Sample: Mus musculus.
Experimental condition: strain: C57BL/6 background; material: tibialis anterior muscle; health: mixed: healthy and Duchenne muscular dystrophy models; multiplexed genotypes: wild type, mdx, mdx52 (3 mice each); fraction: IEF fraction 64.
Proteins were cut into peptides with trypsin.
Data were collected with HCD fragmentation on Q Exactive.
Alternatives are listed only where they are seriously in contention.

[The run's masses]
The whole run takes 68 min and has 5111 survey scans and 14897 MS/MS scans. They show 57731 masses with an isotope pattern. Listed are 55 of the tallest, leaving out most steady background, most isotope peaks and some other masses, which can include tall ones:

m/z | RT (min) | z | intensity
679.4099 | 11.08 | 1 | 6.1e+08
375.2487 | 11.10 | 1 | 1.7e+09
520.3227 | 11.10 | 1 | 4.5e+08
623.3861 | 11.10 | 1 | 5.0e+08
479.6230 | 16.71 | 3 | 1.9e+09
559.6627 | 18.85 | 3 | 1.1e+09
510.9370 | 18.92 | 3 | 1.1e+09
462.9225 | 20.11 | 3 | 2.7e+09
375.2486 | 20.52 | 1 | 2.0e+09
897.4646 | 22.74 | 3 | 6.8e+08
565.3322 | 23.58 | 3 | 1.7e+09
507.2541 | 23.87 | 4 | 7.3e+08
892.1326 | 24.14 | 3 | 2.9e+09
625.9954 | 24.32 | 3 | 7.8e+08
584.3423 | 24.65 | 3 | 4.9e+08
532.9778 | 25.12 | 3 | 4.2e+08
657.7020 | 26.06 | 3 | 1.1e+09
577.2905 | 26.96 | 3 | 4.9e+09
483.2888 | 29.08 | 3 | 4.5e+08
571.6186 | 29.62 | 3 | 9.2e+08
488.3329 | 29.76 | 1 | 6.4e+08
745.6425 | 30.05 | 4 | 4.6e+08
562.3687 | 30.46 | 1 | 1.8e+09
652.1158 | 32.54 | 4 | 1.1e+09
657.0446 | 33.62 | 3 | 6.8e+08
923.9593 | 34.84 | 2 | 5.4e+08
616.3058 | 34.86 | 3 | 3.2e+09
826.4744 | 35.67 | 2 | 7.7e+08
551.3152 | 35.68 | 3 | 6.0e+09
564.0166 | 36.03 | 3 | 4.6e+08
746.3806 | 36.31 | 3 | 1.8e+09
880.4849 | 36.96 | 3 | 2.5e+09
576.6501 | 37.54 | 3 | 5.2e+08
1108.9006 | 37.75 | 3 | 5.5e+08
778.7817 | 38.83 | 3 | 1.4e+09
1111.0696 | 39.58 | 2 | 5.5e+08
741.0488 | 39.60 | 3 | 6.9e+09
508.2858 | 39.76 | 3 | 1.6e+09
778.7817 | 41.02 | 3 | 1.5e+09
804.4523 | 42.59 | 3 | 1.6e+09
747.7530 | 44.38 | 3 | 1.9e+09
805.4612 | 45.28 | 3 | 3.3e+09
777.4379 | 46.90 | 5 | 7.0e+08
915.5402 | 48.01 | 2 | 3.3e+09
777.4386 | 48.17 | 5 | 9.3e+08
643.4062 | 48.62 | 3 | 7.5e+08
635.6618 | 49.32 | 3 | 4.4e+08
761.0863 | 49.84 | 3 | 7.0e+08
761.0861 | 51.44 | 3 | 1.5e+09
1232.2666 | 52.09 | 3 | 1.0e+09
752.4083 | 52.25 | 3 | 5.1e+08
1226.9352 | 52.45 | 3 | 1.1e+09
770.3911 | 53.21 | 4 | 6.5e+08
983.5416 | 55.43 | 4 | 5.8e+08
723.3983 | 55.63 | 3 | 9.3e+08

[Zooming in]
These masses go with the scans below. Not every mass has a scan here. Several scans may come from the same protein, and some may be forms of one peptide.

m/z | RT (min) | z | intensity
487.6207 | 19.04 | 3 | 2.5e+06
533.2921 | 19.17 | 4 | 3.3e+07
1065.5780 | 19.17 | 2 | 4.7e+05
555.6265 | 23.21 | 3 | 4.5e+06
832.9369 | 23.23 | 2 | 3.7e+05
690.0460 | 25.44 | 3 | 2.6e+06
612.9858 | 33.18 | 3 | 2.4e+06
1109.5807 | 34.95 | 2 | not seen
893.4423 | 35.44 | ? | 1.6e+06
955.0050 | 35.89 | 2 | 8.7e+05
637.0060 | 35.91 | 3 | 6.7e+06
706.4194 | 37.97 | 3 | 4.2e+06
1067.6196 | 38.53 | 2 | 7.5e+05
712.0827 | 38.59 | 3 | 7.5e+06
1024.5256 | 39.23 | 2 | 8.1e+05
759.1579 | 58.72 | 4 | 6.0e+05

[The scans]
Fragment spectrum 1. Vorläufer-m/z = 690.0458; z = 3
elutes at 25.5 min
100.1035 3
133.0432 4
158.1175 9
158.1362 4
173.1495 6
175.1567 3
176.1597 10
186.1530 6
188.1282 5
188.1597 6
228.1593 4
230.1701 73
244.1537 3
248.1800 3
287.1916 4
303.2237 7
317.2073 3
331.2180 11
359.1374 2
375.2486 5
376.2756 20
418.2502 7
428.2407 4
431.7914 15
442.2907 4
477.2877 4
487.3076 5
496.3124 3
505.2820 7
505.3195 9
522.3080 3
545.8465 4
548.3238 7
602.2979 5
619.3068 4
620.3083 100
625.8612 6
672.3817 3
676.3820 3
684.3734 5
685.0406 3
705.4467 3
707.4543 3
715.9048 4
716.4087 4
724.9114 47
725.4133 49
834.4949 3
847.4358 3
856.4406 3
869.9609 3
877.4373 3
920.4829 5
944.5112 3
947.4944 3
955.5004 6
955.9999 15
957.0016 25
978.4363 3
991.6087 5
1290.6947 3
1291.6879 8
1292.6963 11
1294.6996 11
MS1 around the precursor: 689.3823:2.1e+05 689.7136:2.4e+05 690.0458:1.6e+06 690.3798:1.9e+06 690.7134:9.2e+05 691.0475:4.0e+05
Assignment: [+229.1629]-TSSDPTC[+57.0215]VEK[+229.1629]EK[+229.1629] - very high
Source protein: Exportin-1 (Xpo1, Q6P5F9)
Interpreted peaks:
100.1035 3 = n/a
133.0432 4 = Imm-C(cam)
158.1175 9 = n/a
158.1362 4 = n/a
173.1495 6 = n/a
175.1567 3 = n/a
176.1597 10 = n/a
186.1530 6 = n/a
188.1282 5 = n/a
188.1597 6 = n/a
228.1593 4 = n/a
230.1701 73 = whole tag
244.1537 3 = n/a
248.1800 3 = n/a
287.1916 4 = n/a
303.2237 7 = a1
317.2073 3 = n/a
331.2180 11 = b1
359.1374 2 = int(PTC[+57.0215])
375.2486 5 = n/a
376.2756 20 = y1
418.2502 7 = b2
428.2407 4 = n/a
431.7914 15 = y3(2+)
442.2907 4 = n/a
477.2877 4 = a3
487.3076 5 = y2-H2O
496.3124 3 = y4(2+)
505.2820 7 = b3
505.3195 9 = y2
522.3080 3 = n/a
545.8465 4 = y5(2+)
548.3238 7 = n/a
602.2979 5 = b4-H2O
619.3068 4 = n/a
620.3083 100 = b4
625.8612 6 = y6(2+)
672.3817 3 = n/a
676.3820 3 = y7(2+)
684.3734 5 = precursor-NH3(3+)
685.0406 3 = n/a
705.4467 3 = n/a
707.4543 3 = n/a
715.9048 4 = y8-H2O(2+)
716.4087 4 = y8-H2O(2+) isotope
724.9114 47 = y8(2+)
725.4133 49 = y8(2+) isotope
834.4949 3 = n/a
847.4358 3 = n/a
856.4406 3 = n/a
869.9609 3 = n/a
877.4373 3 = n/a
920.4829 5 = n/a
944.5112 3 = int(PTC[+57.0215]VEK[+229.1629])
947.4944 3 = n/a
955.5004 6 = n/a
955.9999 15 = n/a
957.0016 25 = n/a
978.4363 3 = b7
991.6087 5 = y4
1290.6947 3 = n/a
1291.6879 8 = n/a
1292.6963 11 = n/a
1294.6996 11 = n/a

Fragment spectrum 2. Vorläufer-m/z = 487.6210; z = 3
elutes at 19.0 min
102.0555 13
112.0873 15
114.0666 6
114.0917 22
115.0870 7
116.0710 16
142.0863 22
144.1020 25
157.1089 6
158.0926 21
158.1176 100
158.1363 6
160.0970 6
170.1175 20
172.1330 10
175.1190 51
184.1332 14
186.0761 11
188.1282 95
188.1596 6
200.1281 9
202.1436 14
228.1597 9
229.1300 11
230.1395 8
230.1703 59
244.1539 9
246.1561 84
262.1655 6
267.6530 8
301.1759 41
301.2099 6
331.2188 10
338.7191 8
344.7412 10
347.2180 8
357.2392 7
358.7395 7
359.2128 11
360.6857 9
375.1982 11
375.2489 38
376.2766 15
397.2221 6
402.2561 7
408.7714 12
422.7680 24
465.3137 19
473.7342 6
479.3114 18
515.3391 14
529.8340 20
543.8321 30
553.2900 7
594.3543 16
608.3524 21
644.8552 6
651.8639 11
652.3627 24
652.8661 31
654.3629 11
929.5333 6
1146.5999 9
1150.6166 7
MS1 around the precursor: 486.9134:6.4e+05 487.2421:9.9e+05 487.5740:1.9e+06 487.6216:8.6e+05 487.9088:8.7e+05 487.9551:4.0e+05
Assignment: [+229.1629]-EK[+229.1629]QLEEAR - very high
Source protein: Cell division cycle 5-like protein (Cdc5l, Q6A068) (or a close relative)
Interpreted peaks:
102.0555 13 = Imm-E
112.0873 15 = Imm-R-NH3
114.0666 6 = n/a
114.0917 22 = n/a
115.0870 7 = n/a
116.0710 16 = n/a
142.0863 22 = n/a
144.1020 25 = n/a
157.1089 6 = y1-H2O
158.0926 21 = y1-NH3
158.1176 100 = n/a
158.1363 6 = n/a
160.0970 6 = n/a
170.1175 20 = n/a
172.1330 10 = n/a
175.1190 51 = y1
184.1332 14 = n/a
186.0761 11 = n/a
188.1282 95 = n/a
188.1596 6 = n/a
200.1281 9 = n/a
202.1436 14 = n/a
228.1597 9 = n/a
229.1300 11 = y2-NH3
230.1395 8 = n/a
230.1703 59 = whole tag
244.1539 9 = n/a
246.1561 84 = y2
262.1655 6 = n/a
267.6530 8 = n/a
301.1759 41 = n/a
301.2099 6 = n/a
331.2188 10 = a1
338.7191 8 = n/a
344.7412 10 = n/a
347.2180 8 = n/a
357.2392 7 = n/a
358.7395 7 = b2(2+)
359.2128 11 = b1
360.6857 9 = n/a
375.1982 11 = y3
375.2489 38 = n/a
376.2766 15 = n/a
397.2221 6 = n/a
402.2561 7 = n/a
408.7714 12 = n/a
422.7680 24 = b3(2+)
465.3137 19 = n/a
473.7342 6 = n/a
479.3114 18 = b4(2+)
515.3391 14 = n/a
529.8340 20 = n/a
543.8321 30 = b5(2+)
553.2900 7 = n/a
594.3543 16 = n/a
608.3524 21 = b6(2+)
644.8552 6 = n/a
651.8639 11 = n/a
652.3627 24 = n/a
652.8661 31 = n/a
654.3629 11 = n/a
929.5333 6 = n/a
1146.5999 9 = n/a
1150.6166 7 = n/a

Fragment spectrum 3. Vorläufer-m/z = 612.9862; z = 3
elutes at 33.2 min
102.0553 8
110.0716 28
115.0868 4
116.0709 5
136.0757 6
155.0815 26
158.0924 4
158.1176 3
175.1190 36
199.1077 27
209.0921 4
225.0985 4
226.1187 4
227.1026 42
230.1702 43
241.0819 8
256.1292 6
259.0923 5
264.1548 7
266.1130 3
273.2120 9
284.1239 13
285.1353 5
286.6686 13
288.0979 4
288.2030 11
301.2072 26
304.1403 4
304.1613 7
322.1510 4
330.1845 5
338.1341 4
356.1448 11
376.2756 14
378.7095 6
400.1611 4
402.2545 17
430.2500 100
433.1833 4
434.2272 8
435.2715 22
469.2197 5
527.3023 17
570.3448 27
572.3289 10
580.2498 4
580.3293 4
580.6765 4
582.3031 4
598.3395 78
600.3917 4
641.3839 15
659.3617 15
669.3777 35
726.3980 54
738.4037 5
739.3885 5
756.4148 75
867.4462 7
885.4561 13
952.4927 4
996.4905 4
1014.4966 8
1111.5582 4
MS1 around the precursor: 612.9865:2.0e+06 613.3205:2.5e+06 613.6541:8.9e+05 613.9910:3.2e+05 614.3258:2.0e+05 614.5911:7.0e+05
Assignment: [+229.1629]-AEPAAGPEEPSHFLR - very high
Source protein: Prickle planar cell polarity protein 3 (Prickle3, Q80VL3)
Interpreted peaks:
102.0553 8 = Imm-E
110.0716 28 = Imm-H
115.0868 4 = n/a
116.0709 5 = n/a
136.0757 6 = n/a
155.0815 26 = int(GP)
158.0924 4 = y1-NH3
158.1176 3 = n/a
175.1190 36 = y1
199.1077 27 = int(EP-CO)
209.0921 4 = int(EP-H2O)
225.0985 4 = int(SH)
226.1187 4 = int(AGP)
227.1026 42 = int(EP)
230.1702 43 = whole tag
241.0819 8 = int(EE-H2O)
256.1292 6 = n/a
259.0923 5 = int(EE)
264.1548 7 = n/a
266.1130 3 = int(GPE-H2O)
273.2120 9 = a1
284.1239 13 = int(GPE)
285.1353 5 = int(HF)
286.6686 13 = y4(2+)
288.0979 4 = n/a
288.2030 11 = y2
301.2072 26 = b1
304.1403 4 = int(PSH-H2O)
304.1613 7 = n/a
322.1510 4 = int(PSH)
330.1845 5 = y5(2+)
338.1341 4 = int(PEE-H2O)
356.1448 11 = int(PEE)
376.2756 14 = n/a
378.7095 6 = y6(2+)
400.1611 4 = n/a
402.2545 17 = a2
430.2500 100 = b2
433.1833 4 = n/a
434.2272 8 = y7-H2O(2+)
435.2715 22 = y3
469.2197 5 = int(PSHF)
527.3023 17 = b3
570.3448 27 = a4
572.3289 10 = y4
580.2498 4 = n/a
580.3293 4 = b4-H2O
580.6765 4 = n/a
582.3031 4 = int(PSHFL)
598.3395 78 = b4
600.3917 4 = n/a
641.3839 15 = a5
659.3617 15 = y5
669.3777 35 = b5
726.3980 54 = b6
738.4037 5 = y6-H2O
739.3885 5 = y6-NH3
756.4148 75 = y6
867.4462 7 = y7-H2O
885.4561 13 = y7
952.4927 4 = b8
996.4905 4 = y8-H2O
1014.4966 8 = y8
1111.5582 4 = y9

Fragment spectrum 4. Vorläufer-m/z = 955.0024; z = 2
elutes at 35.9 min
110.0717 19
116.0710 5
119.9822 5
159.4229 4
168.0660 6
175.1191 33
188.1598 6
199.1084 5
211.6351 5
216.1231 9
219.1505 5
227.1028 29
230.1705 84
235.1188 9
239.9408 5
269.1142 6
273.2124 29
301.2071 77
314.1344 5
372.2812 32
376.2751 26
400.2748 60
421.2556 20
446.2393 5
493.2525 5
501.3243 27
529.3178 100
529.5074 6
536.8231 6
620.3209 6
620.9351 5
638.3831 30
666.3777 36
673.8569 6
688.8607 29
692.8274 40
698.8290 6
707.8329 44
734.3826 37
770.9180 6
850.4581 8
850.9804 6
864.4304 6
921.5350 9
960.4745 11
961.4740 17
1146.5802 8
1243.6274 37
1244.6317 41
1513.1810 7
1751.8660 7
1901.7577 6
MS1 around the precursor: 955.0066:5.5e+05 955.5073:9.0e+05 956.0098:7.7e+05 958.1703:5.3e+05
Assignment: [+229.1629]-AVEHPSVPESPEFVR - very high
Source protein: StAR-related lipid transfer protein 7, mitochondrial (Stard7, Q8R1R3)
Interpreted peaks:
110.0717 19 = Imm-H
116.0710 5 = n/a
119.9822 5 = n/a
159.4229 4 = n/a
168.0660 6 = n/a
175.1191 33 = y1
188.1598 6 = n/a
199.1084 5 = int(PE-CO)
211.6351 5 = n/a
216.1231 9 = n/a
219.1505 5 = n/a
227.1028 29 = int(PE)
230.1705 84 = whole tag
235.1188 9 = int(HP)
239.9408 5 = n/a
269.1142 6 = n/a
273.2124 29 = a1
301.2071 77 = b1
314.1344 5 = int(PES)
372.2812 32 = a2
376.2751 26 = n/a
400.2748 60 = b2
421.2556 20 = y3
446.2393 5 = n/a
493.2525 5 = n/a
501.3243 27 = a3
529.3178 100 = b3
529.5074 6 = n/a
536.8231 6 = n/a
620.3209 6 = n/a
620.9351 5 = n/a
638.3831 30 = a4
666.3777 36 = b4
673.8569 6 = n/a
688.8607 29 = n/a
692.8274 40 = n/a
698.8290 6 = n/a
707.8329 44 = n/a
734.3826 37 = y6
770.9180 6 = n/a
850.4581 8 = b6
850.9804 6 = n/a
864.4304 6 = n/a
921.5350 9 = n/a
960.4745 11 = y8
961.4740 17 = n/a
1146.5802 8 = y10
1243.6274 37 = y11
1244.6317 41 = y11 isotope
1513.1810 7 = n/a
1751.8660 7 = n/a
1901.7577 6 = n/a

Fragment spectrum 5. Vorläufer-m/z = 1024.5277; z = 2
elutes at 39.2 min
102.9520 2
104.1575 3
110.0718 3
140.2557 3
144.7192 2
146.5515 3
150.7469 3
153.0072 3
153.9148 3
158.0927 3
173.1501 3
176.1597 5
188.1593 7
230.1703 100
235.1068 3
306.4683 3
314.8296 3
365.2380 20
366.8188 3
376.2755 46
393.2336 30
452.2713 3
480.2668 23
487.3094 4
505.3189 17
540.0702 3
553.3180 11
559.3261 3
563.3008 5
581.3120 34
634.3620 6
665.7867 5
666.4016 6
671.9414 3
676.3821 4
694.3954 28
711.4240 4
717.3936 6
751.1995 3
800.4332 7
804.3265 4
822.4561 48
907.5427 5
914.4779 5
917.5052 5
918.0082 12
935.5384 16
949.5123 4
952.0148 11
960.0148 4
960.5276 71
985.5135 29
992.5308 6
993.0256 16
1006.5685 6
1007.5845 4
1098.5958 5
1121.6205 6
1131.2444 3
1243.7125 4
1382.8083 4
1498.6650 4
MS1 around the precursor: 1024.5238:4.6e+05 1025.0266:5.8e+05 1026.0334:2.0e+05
Assignment: [+229.1629]-YSTIQIANM[+15.9949]M[+15.9949]EEK[+229.1629] - very high
Source protein: AI607873 protein (Ifi207, B2RWU7)
Interpreted peaks:
102.9520 2 = n/a
104.1575 3 = n/a
110.0718 3 = n/a
140.2557 3 = n/a
144.7192 2 = n/a
146.5515 3 = n/a
150.7469 3 = n/a
153.0072 3 = n/a
153.9148 3 = n/a
158.0927 3 = n/a
173.1501 3 = n/a
176.1597 5 = n/a
188.1593 7 = n/a
230.1703 100 = whole tag
235.1068 3 = n/a
306.4683 3 = n/a
314.8296 3 = n/a
365.2380 20 = a1
366.8188 3 = n/a
376.2755 46 = y1
393.2336 30 = b1
452.2713 3 = a2
480.2668 23 = b2
487.3094 4 = y2-H2O
505.3189 17 = y2
540.0702 3 = n/a
553.3180 11 = a3
559.3261 3 = n/a
563.3008 5 = b3-H2O
581.3120 34 = b3
634.3620 6 = y3
665.7867 5 = n/a
666.4016 6 = a4
671.9414 3 = n/a
676.3821 4 = b4-H2O
694.3954 28 = b4
711.4240 4 = n/a
717.3936 6 = y4-CH4SO
751.1995 3 = n/a
800.4332 7 = n/a
804.3265 4 = n/a
822.4561 48 = b5
907.5427 5 = a6
914.4779 5 = n/a
917.5052 5 = n/a
918.0082 12 = n/a
935.5384 16 = b6
949.5123 4 = n/a
952.0148 11 = n/a
960.0148 4 = n/a
960.5276 71 = n/a
985.5135 29 = n/a
992.5308 6 = precursor-CH4SO(2+)
993.0256 16 = n/a
1006.5685 6 = b7
1007.5845 4 = n/a
1098.5958 5 = n/a
1121.6205 6 = n/a
1131.2444 3 = n/a
1243.7125 4 = n/a
1382.8083 4 = n/a
1498.6650 4 = n/a

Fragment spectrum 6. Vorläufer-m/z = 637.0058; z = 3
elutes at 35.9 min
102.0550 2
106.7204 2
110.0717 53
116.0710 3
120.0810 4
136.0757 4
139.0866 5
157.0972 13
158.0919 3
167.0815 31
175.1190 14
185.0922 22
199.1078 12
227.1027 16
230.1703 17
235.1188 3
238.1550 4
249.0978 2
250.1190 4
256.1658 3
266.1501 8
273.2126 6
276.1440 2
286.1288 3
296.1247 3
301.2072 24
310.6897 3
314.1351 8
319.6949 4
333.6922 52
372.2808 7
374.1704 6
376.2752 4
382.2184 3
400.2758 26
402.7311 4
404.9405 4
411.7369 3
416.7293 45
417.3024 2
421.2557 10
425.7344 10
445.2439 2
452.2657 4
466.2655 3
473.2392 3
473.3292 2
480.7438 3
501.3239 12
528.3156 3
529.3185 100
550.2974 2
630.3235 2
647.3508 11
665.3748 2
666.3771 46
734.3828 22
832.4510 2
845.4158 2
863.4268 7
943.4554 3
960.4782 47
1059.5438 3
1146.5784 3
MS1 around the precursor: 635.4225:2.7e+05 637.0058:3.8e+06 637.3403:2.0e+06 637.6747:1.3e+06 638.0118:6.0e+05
The same neutral mass as scan 4, at another charge and at about the same time. Recurring here: scan 4's b2, b3, b4, y1, y3, y6, y8 and y10.
Assignment: [+229.1629]-AVEHPSVPESPEFVR - very high
Source protein: StAR-related lipid transfer protein 7, mitochondrial (Stard7, Q8R1R3)
Interpreted peaks:
102.0550 2 = Imm-E
106.7204 2 = n/a
110.0717 53 = Imm-H
116.0710 3 = n/a
120.0810 4 = Imm-F
136.0757 4 = n/a
139.0866 5 = n/a
157.0972 13 = int(PS-CO)
158.0919 3 = y1-NH3
167.0815 31 = int(PS-H2O)
175.1190 14 = y1
185.0922 22 = int(PS)
199.1078 12 = int(PE-CO)
227.1027 16 = int(PE)
230.1703 17 = whole tag
235.1188 3 = int(HP)
238.1550 4 = n/a
249.0978 2 = n/a
250.1190 4 = n/a
256.1658 3 = n/a
266.1501 8 = n/a
273.2126 6 = a1
276.1440 2 = n/a
286.1288 3 = n/a
296.1247 3 = int(PES-H2O)
301.2072 24 = b1
310.6897 3 = n/a
314.1351 8 = int(PES)
319.6949 4 = n/a
333.6922 52 = b4(2+)
372.2808 7 = a2
374.1704 6 = int(PEF)
376.2752 4 = n/a
382.2184 3 = b5(2+)
400.2758 26 = b2
402.7311 4 = n/a
404.9405 4 = n/a
411.7369 3 = n/a
416.7293 45 = b6-H2O(2+)
417.3024 2 = n/a
421.2557 10 = y3
425.7344 10 = b6(2+)
445.2439 2 = n/a
452.2657 4 = n/a
466.2655 3 = b7-H2O(2+)
473.2392 3 = int(PEFV)
473.3292 2 = n/a
480.7438 3 = y8(2+)
501.3239 12 = a3
528.3156 3 = n/a
529.3185 100 = b3
550.2974 2 = y4
630.3235 2 = y5-NH3
647.3508 11 = y5
665.3748 2 = n/a
666.3771 46 = b4
734.3828 22 = y6
832.4510 2 = b6-H2O
845.4158 2 = y7-H2O
863.4268 7 = y7
943.4554 3 = y8-NH3
960.4782 47 = y8
1059.5438 3 = y9
1146.5784 3 = y10

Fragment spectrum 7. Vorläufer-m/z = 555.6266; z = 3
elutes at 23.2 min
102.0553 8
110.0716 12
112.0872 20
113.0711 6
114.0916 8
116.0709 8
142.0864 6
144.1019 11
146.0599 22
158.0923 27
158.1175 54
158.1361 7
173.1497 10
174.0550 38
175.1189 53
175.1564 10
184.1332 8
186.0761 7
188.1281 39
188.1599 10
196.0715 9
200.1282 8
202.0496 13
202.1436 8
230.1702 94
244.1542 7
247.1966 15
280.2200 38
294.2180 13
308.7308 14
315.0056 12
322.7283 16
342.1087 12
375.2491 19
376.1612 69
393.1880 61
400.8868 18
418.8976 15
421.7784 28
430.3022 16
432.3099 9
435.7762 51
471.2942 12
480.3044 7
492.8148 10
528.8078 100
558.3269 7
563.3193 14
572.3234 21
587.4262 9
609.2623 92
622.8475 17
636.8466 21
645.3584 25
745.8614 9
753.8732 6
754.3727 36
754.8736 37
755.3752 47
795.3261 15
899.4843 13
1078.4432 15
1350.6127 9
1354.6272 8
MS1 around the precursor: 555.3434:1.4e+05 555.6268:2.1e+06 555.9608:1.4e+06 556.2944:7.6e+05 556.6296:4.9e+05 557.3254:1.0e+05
Assignment: [+229.1629]-K[+229.1629]GPEADSEW[+31.9898]R - high
Source protein: Eukaryotic translation initiation factor 3 subunit A (Eif3a, P23116)
Interpreted peaks:
102.0553 8 = Imm-E
110.0716 12 = n/a
112.0872 20 = Imm-R-NH3
113.0711 6 = n/a
114.0916 8 = n/a
116.0709 8 = n/a
142.0864 6 = n/a
144.1019 11 = n/a
146.0599 22 = n/a
158.0923 27 = y1-NH3
158.1175 54 = n/a
158.1361 7 = n/a
173.1497 10 = n/a
174.0550 38 = n/a
175.1189 53 = y1
175.1564 10 = n/a
184.1332 8 = n/a
186.0761 7 = n/a
188.1281 39 = n/a
188.1599 10 = n/a
196.0715 9 = n/a
200.1282 8 = n/a
202.0496 13 = n/a
202.1436 8 = n/a
230.1702 94 = whole tag
244.1542 7 = n/a
247.1966 15 = n/a
280.2200 38 = n/a
294.2180 13 = b1(2+)
308.7308 14 = n/a
315.0056 12 = n/a
322.7283 16 = b2(2+)
342.1087 12 = n/a
375.2491 19 = n/a
376.1612 69 = y2-NH3
393.1880 61 = y2
400.8868 18 = n/a
418.8976 15 = n/a
421.7784 28 = n/a
430.3022 16 = n/a
432.3099 9 = n/a
435.7762 51 = b4(2+)
471.2942 12 = b5(2+)
480.3044 7 = n/a
492.8148 10 = n/a
528.8078 100 = b6(2+)
558.3269 7 = n/a
563.3193 14 = b7-H2O(2+)
572.3234 21 = b7(2+)
587.4262 9 = b1
609.2623 92 = y4
622.8475 17 = n/a
636.8466 21 = b8(2+)
645.3584 25 = n/a
745.8614 9 = n/a
753.8732 6 = n/a
754.3727 36 = n/a
754.8736 37 = n/a
755.3752 47 = n/a
795.3261 15 = y6
899.4843 13 = n/a
1078.4432 15 = y9
1350.6127 9 = n/a
1354.6272 8 = n/a

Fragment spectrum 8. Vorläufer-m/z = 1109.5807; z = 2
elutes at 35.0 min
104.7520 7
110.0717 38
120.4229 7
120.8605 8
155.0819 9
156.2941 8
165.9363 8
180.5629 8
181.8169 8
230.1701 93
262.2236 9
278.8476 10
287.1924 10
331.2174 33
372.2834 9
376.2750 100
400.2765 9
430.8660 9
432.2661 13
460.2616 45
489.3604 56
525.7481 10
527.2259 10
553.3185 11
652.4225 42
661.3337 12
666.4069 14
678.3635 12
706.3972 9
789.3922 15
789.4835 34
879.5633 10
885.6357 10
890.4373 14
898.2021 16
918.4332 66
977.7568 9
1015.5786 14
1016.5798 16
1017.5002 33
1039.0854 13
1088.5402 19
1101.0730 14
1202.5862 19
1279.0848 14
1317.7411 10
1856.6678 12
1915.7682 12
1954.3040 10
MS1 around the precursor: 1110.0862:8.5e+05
Assignment: [+229.1629]-TESNQEVANPEHYIK[+229.1629] with an M+1 precursor - very high
Source protein: Eukaryotic translation initiation factor 4E (Eif4e, P63073)
Interpreted peaks:
104.7520 7 = n/a
110.0717 38 = Imm-H
120.4229 7 = n/a
120.8605 8 = n/a
155.0819 9 = n/a
156.2941 8 = n/a
165.9363 8 = n/a
180.5629 8 = n/a
181.8169 8 = n/a
230.1701 93 = whole tag
262.2236 9 = n/a
278.8476 10 = n/a
287.1924 10 = n/a
331.2174 33 = b1
372.2834 9 = n/a
376.2750 100 = y1
400.2765 9 = n/a
430.8660 9 = n/a
432.2661 13 = a2
460.2616 45 = b2
489.3604 56 = y2
525.7481 10 = n/a
527.2259 10 = int(PEHY)
553.3185 11 = n/a
652.4225 42 = y3
661.3337 12 = b4
666.4069 14 = n/a
678.3635 12 = n/a
706.3972 9 = n/a
789.3922 15 = b5
789.4835 34 = y4
879.5633 10 = n/a
885.6357 10 = n/a
890.4373 14 = a6
898.2021 16 = n/a
918.4332 66 = b6
977.7568 9 = n/a
1015.5786 14 = y6
1016.5798 16 = y6 isotope
1017.5002 33 = b7
1039.0854 13 = n/a
1088.5402 19 = b8
1101.0730 14 = n/a
1202.5862 19 = b9
1279.0848 14 = n/a
1317.7411 10 = n/a
1856.6678 12 = n/a
1915.7682 12 = n/a
1954.3040 10 = n/a

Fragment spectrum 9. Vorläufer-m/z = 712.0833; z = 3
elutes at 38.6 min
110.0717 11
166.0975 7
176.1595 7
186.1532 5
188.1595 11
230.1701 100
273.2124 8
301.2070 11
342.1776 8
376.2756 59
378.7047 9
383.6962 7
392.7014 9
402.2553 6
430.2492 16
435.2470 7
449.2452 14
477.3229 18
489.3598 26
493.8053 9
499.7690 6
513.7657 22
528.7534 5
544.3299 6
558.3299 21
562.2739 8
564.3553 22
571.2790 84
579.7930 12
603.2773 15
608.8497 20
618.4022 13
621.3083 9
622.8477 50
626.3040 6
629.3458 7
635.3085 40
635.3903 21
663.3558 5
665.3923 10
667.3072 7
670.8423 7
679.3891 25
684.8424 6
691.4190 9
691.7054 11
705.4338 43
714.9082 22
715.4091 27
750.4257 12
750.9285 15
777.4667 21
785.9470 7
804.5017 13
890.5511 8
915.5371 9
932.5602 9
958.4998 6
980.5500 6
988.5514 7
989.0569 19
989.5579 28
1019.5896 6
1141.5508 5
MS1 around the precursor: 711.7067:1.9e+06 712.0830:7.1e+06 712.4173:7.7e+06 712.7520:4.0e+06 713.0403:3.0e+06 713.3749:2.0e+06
Assignment: [+229.1629]-AEQAK[+229.1629]EEIAAASTK[+229.1629] - very high
Source protein: Triadin (Trdn, E9Q9K5)
Interpreted peaks:
110.0717 11 = n/a
166.0975 7 = n/a
176.1595 7 = n/a
186.1532 5 = n/a
188.1595 11 = n/a
230.1701 100 = whole tag
273.2124 8 = a1
301.2070 11 = b1
342.1776 8 = n/a
376.2756 59 = y1
378.7047 9 = n/a
383.6962 7 = n/a
392.7014 9 = n/a
402.2553 6 = a2
430.2492 16 = b2
435.2470 7 = n/a
449.2452 14 = n/a
477.3229 18 = y2
489.3598 26 = n/a
493.8053 9 = b5(2+)
499.7690 6 = n/a
513.7657 22 = n/a
528.7534 5 = n/a
544.3299 6 = n/a
558.3299 21 = b6(2+)
562.2739 8 = n/a
564.3553 22 = y3
571.2790 84 = n/a
579.7930 12 = n/a
603.2773 15 = n/a
608.8497 20 = n/a
618.4022 13 = n/a
621.3083 9 = n/a
622.8477 50 = b7(2+)
626.3040 6 = n/a
629.3458 7 = b4
635.3085 40 = n/a
635.3903 21 = y4
663.3558 5 = n/a
665.3923 10 = n/a
667.3072 7 = n/a
670.8423 7 = n/a
679.3891 25 = b8(2+)
684.8424 6 = n/a
691.4190 9 = n/a
691.7054 11 = n/a
705.4338 43 = n/a
714.9082 22 = b9(2+)
715.4091 27 = b9(2+) isotope
750.4257 12 = b10(2+)
750.9285 15 = b10(2+) isotope
777.4667 21 = y6
785.9470 7 = b11(2+)
804.5017 13 = n/a
890.5511 8 = y7
915.5371 9 = n/a
932.5602 9 = n/a
958.4998 6 = n/a
980.5500 6 = n/a
988.5514 7 = n/a
989.0569 19 = n/a
989.5579 28 = n/a
1019.5896 6 = y8
1141.5508 5 = n/a

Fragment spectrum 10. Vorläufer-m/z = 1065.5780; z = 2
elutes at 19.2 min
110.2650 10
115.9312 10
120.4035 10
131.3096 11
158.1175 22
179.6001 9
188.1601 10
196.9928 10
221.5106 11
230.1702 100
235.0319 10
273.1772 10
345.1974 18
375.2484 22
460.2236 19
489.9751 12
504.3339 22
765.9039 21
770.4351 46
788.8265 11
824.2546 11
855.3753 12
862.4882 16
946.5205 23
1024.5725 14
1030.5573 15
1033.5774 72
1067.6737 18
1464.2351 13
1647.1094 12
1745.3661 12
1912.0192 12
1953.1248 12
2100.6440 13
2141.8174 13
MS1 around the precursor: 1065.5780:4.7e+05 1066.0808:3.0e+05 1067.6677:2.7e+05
Assignment: [+229.1629]-DDK[+229.1629]EM[+15.9949]PAVHEQK[+229.1629] - high
Source protein: Triadin (Trdn, E9Q9K5)
Interpreted peaks:
110.2650 10 = n/a
115.9312 10 = n/a
120.4035 10 = n/a
131.3096 11 = n/a
158.1175 22 = n/a
179.6001 9 = n/a
188.1601 10 = n/a
196.9928 10 = n/a
221.5106 11 = n/a
230.1702 100 = whole tag
235.0319 10 = n/a
273.1772 10 = n/a
345.1974 18 = b1
375.2484 22 = n/a
460.2236 19 = b2
489.9751 12 = n/a
504.3339 22 = y2
765.9039 21 = n/a
770.4351 46 = y4
788.8265 11 = n/a
824.2546 11 = n/a
855.3753 12 = n/a
862.4882 16 = n/a
946.5205 23 = b4
1024.5725 14 = n/a
1030.5573 15 = n/a
1033.5774 72 = precursor-CH4SO(2+)
1067.6737 18 = n/a
1464.2351 13 = n/a
1647.1094 12 = n/a
1745.3661 12 = n/a
1912.0192 12 = n/a
1953.1248 12 = n/a
2100.6440 13 = n/a
2141.8174 13 = n/a

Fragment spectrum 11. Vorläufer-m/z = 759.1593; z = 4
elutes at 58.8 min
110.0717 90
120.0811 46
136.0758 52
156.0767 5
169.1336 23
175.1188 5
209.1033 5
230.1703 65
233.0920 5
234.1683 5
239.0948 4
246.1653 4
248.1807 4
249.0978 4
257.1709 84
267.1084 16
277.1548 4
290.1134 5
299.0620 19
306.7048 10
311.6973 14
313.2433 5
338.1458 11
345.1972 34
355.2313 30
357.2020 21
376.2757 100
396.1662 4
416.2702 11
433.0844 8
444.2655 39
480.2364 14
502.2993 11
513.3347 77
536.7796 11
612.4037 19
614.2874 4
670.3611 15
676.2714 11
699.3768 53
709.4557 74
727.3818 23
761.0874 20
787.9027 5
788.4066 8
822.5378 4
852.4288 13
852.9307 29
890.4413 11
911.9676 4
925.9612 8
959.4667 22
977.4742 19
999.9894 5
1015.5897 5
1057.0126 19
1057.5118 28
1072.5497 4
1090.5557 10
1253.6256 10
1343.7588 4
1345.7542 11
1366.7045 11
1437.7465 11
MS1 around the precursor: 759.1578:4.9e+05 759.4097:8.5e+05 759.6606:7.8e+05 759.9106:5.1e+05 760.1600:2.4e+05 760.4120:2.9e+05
Assignment: [+229.1629]-DVPEGYSLYLAHEFFDVLPVHK[+229.1629] - very high
Source protein: Protein arginine methyltransferase NDUFAF7, mitochondrial (Ndufaf7, Q9CWG8)
Interpreted peaks:
110.0717 90 = Imm-H
120.0811 46 = Imm-F
136.0758 52 = Imm-Y
156.0767 5 = n/a
169.1336 23 = n/a
175.1188 5 = n/a
209.1033 5 = int(AH)
230.1703 65 = whole tag
233.0920 5 = n/a
234.1683 5 = n/a
239.0948 4 = n/a
246.1653 4 = n/a
248.1807 4 = n/a
249.0978 4 = int(HE-H2O)
257.1709 84 = y2(2+)
267.1084 16 = int(HE)
277.1548 4 = int(LY)
290.1134 5 = n/a
299.0620 19 = n/a
306.7048 10 = y3(2+)
311.6973 14 = n/a
313.2433 5 = n/a
338.1458 11 = int(AHE)
345.1972 34 = b1
355.2313 30 = y4(2+)
357.2020 21 = n/a
376.2757 100 = y1
396.1662 4 = n/a
416.2702 11 = a2
433.0844 8 = n/a
444.2655 39 = b2
480.2364 14 = n/a
502.2993 11 = n/a
513.3347 77 = y2
536.7796 11 = n/a
612.4037 19 = y3
614.2874 4 = n/a
670.3611 15 = b4
676.2714 11 = n/a
699.3768 53 = n/a
709.4557 74 = y4
727.3818 23 = b5
761.0874 20 = n/a
787.9027 5 = b12(2+)
788.4066 8 = b12(2+) isotope
822.5378 4 = y5
852.4288 13 = b13(2+)
852.9307 29 = n/a
890.4413 11 = b6
911.9676 4 = n/a
925.9612 8 = b14(2+)
959.4667 22 = b7-H2O
977.4742 19 = b7
999.9894 5 = n/a
1015.5897 5 = n/a
1057.0126 19 = b16(2+)
1057.5118 28 = b16(2+) isotope
1072.5497 4 = b8-H2O
1090.5557 10 = b8
1253.6256 10 = b9
1343.7588 4 = n/a
1345.7542 11 = n/a
1366.7045 11 = b10
1437.7465 11 = b11

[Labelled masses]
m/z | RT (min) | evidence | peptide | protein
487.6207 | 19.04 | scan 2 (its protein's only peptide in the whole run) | [+229.1629]-EK[+229.1629]QLEEAR | Cdc5l (or a close relative) (rests on one peptide)
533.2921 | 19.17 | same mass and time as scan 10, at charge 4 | [+229.1629]-DDK[+229.1629]EM[+15.9949]PAVHEQK[+229.1629] | Trdn
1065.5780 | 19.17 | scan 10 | [+229.1629]-DDK[+229.1629]EM[+15.9949]PAVHEQK[+229.1629] | Trdn
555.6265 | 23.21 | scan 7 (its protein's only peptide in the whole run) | [+229.1629]-K[+229.1629]GPEADSEW[+31.9898]R | Eif3a (rests on one peptide)
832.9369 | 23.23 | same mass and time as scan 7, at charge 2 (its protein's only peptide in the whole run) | [+229.1629]-K[+229.1629]GPEADSEW[+31.9898]R | Eif3a (rests on one peptide)
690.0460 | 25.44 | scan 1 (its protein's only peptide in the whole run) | [+229.1629]-TSSDPTC[+57.0215]VEK[+229.1629]EK[+229.1629] | Xpo1 (rests on one peptide)
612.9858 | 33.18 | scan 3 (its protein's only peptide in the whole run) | [+229.1629]-AEPAAGPEEPSHFLR | Prickle3 (rests on one peptide)
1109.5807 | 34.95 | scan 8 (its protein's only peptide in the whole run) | [+229.1629]-TESNQEVANPEHYIK[+229.1629] with an M+1 precursor | Eif4e (rests on one peptide)
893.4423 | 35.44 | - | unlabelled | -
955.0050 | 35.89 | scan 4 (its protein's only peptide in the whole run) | [+229.1629]-AVEHPSVPESPEFVR | Stard7 (rests on one peptide)
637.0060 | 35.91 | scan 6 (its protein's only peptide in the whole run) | [+229.1629]-AVEHPSVPESPEFVR | Stard7 (rests on one peptide)
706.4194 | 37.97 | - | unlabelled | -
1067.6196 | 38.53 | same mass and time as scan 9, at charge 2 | [+229.1629]-AEQAK[+229.1629]EEIAAASTK[+229.1629] | Trdn
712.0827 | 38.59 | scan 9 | [+229.1629]-AEQAK[+229.1629]EEIAAASTK[+229.1629] | Trdn
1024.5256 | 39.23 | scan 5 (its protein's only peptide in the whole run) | [+229.1629]-YSTIQIANM[+15.9949]M[+15.9949]EEK[+229.1629] | Ifi207 (rests on one peptide)
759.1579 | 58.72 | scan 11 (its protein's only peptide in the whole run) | [+229.1629]-DVPEGYSLYLAHEFFDVLPVHK[+229.1629] | Ndufaf7 (rests on one peptide)

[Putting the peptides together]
- Scans 9 and 10: 2 peptides of Triadin (Trdn, E9Q9K5). These scans cover residues 251-262 and 420-433 of its 693 residues.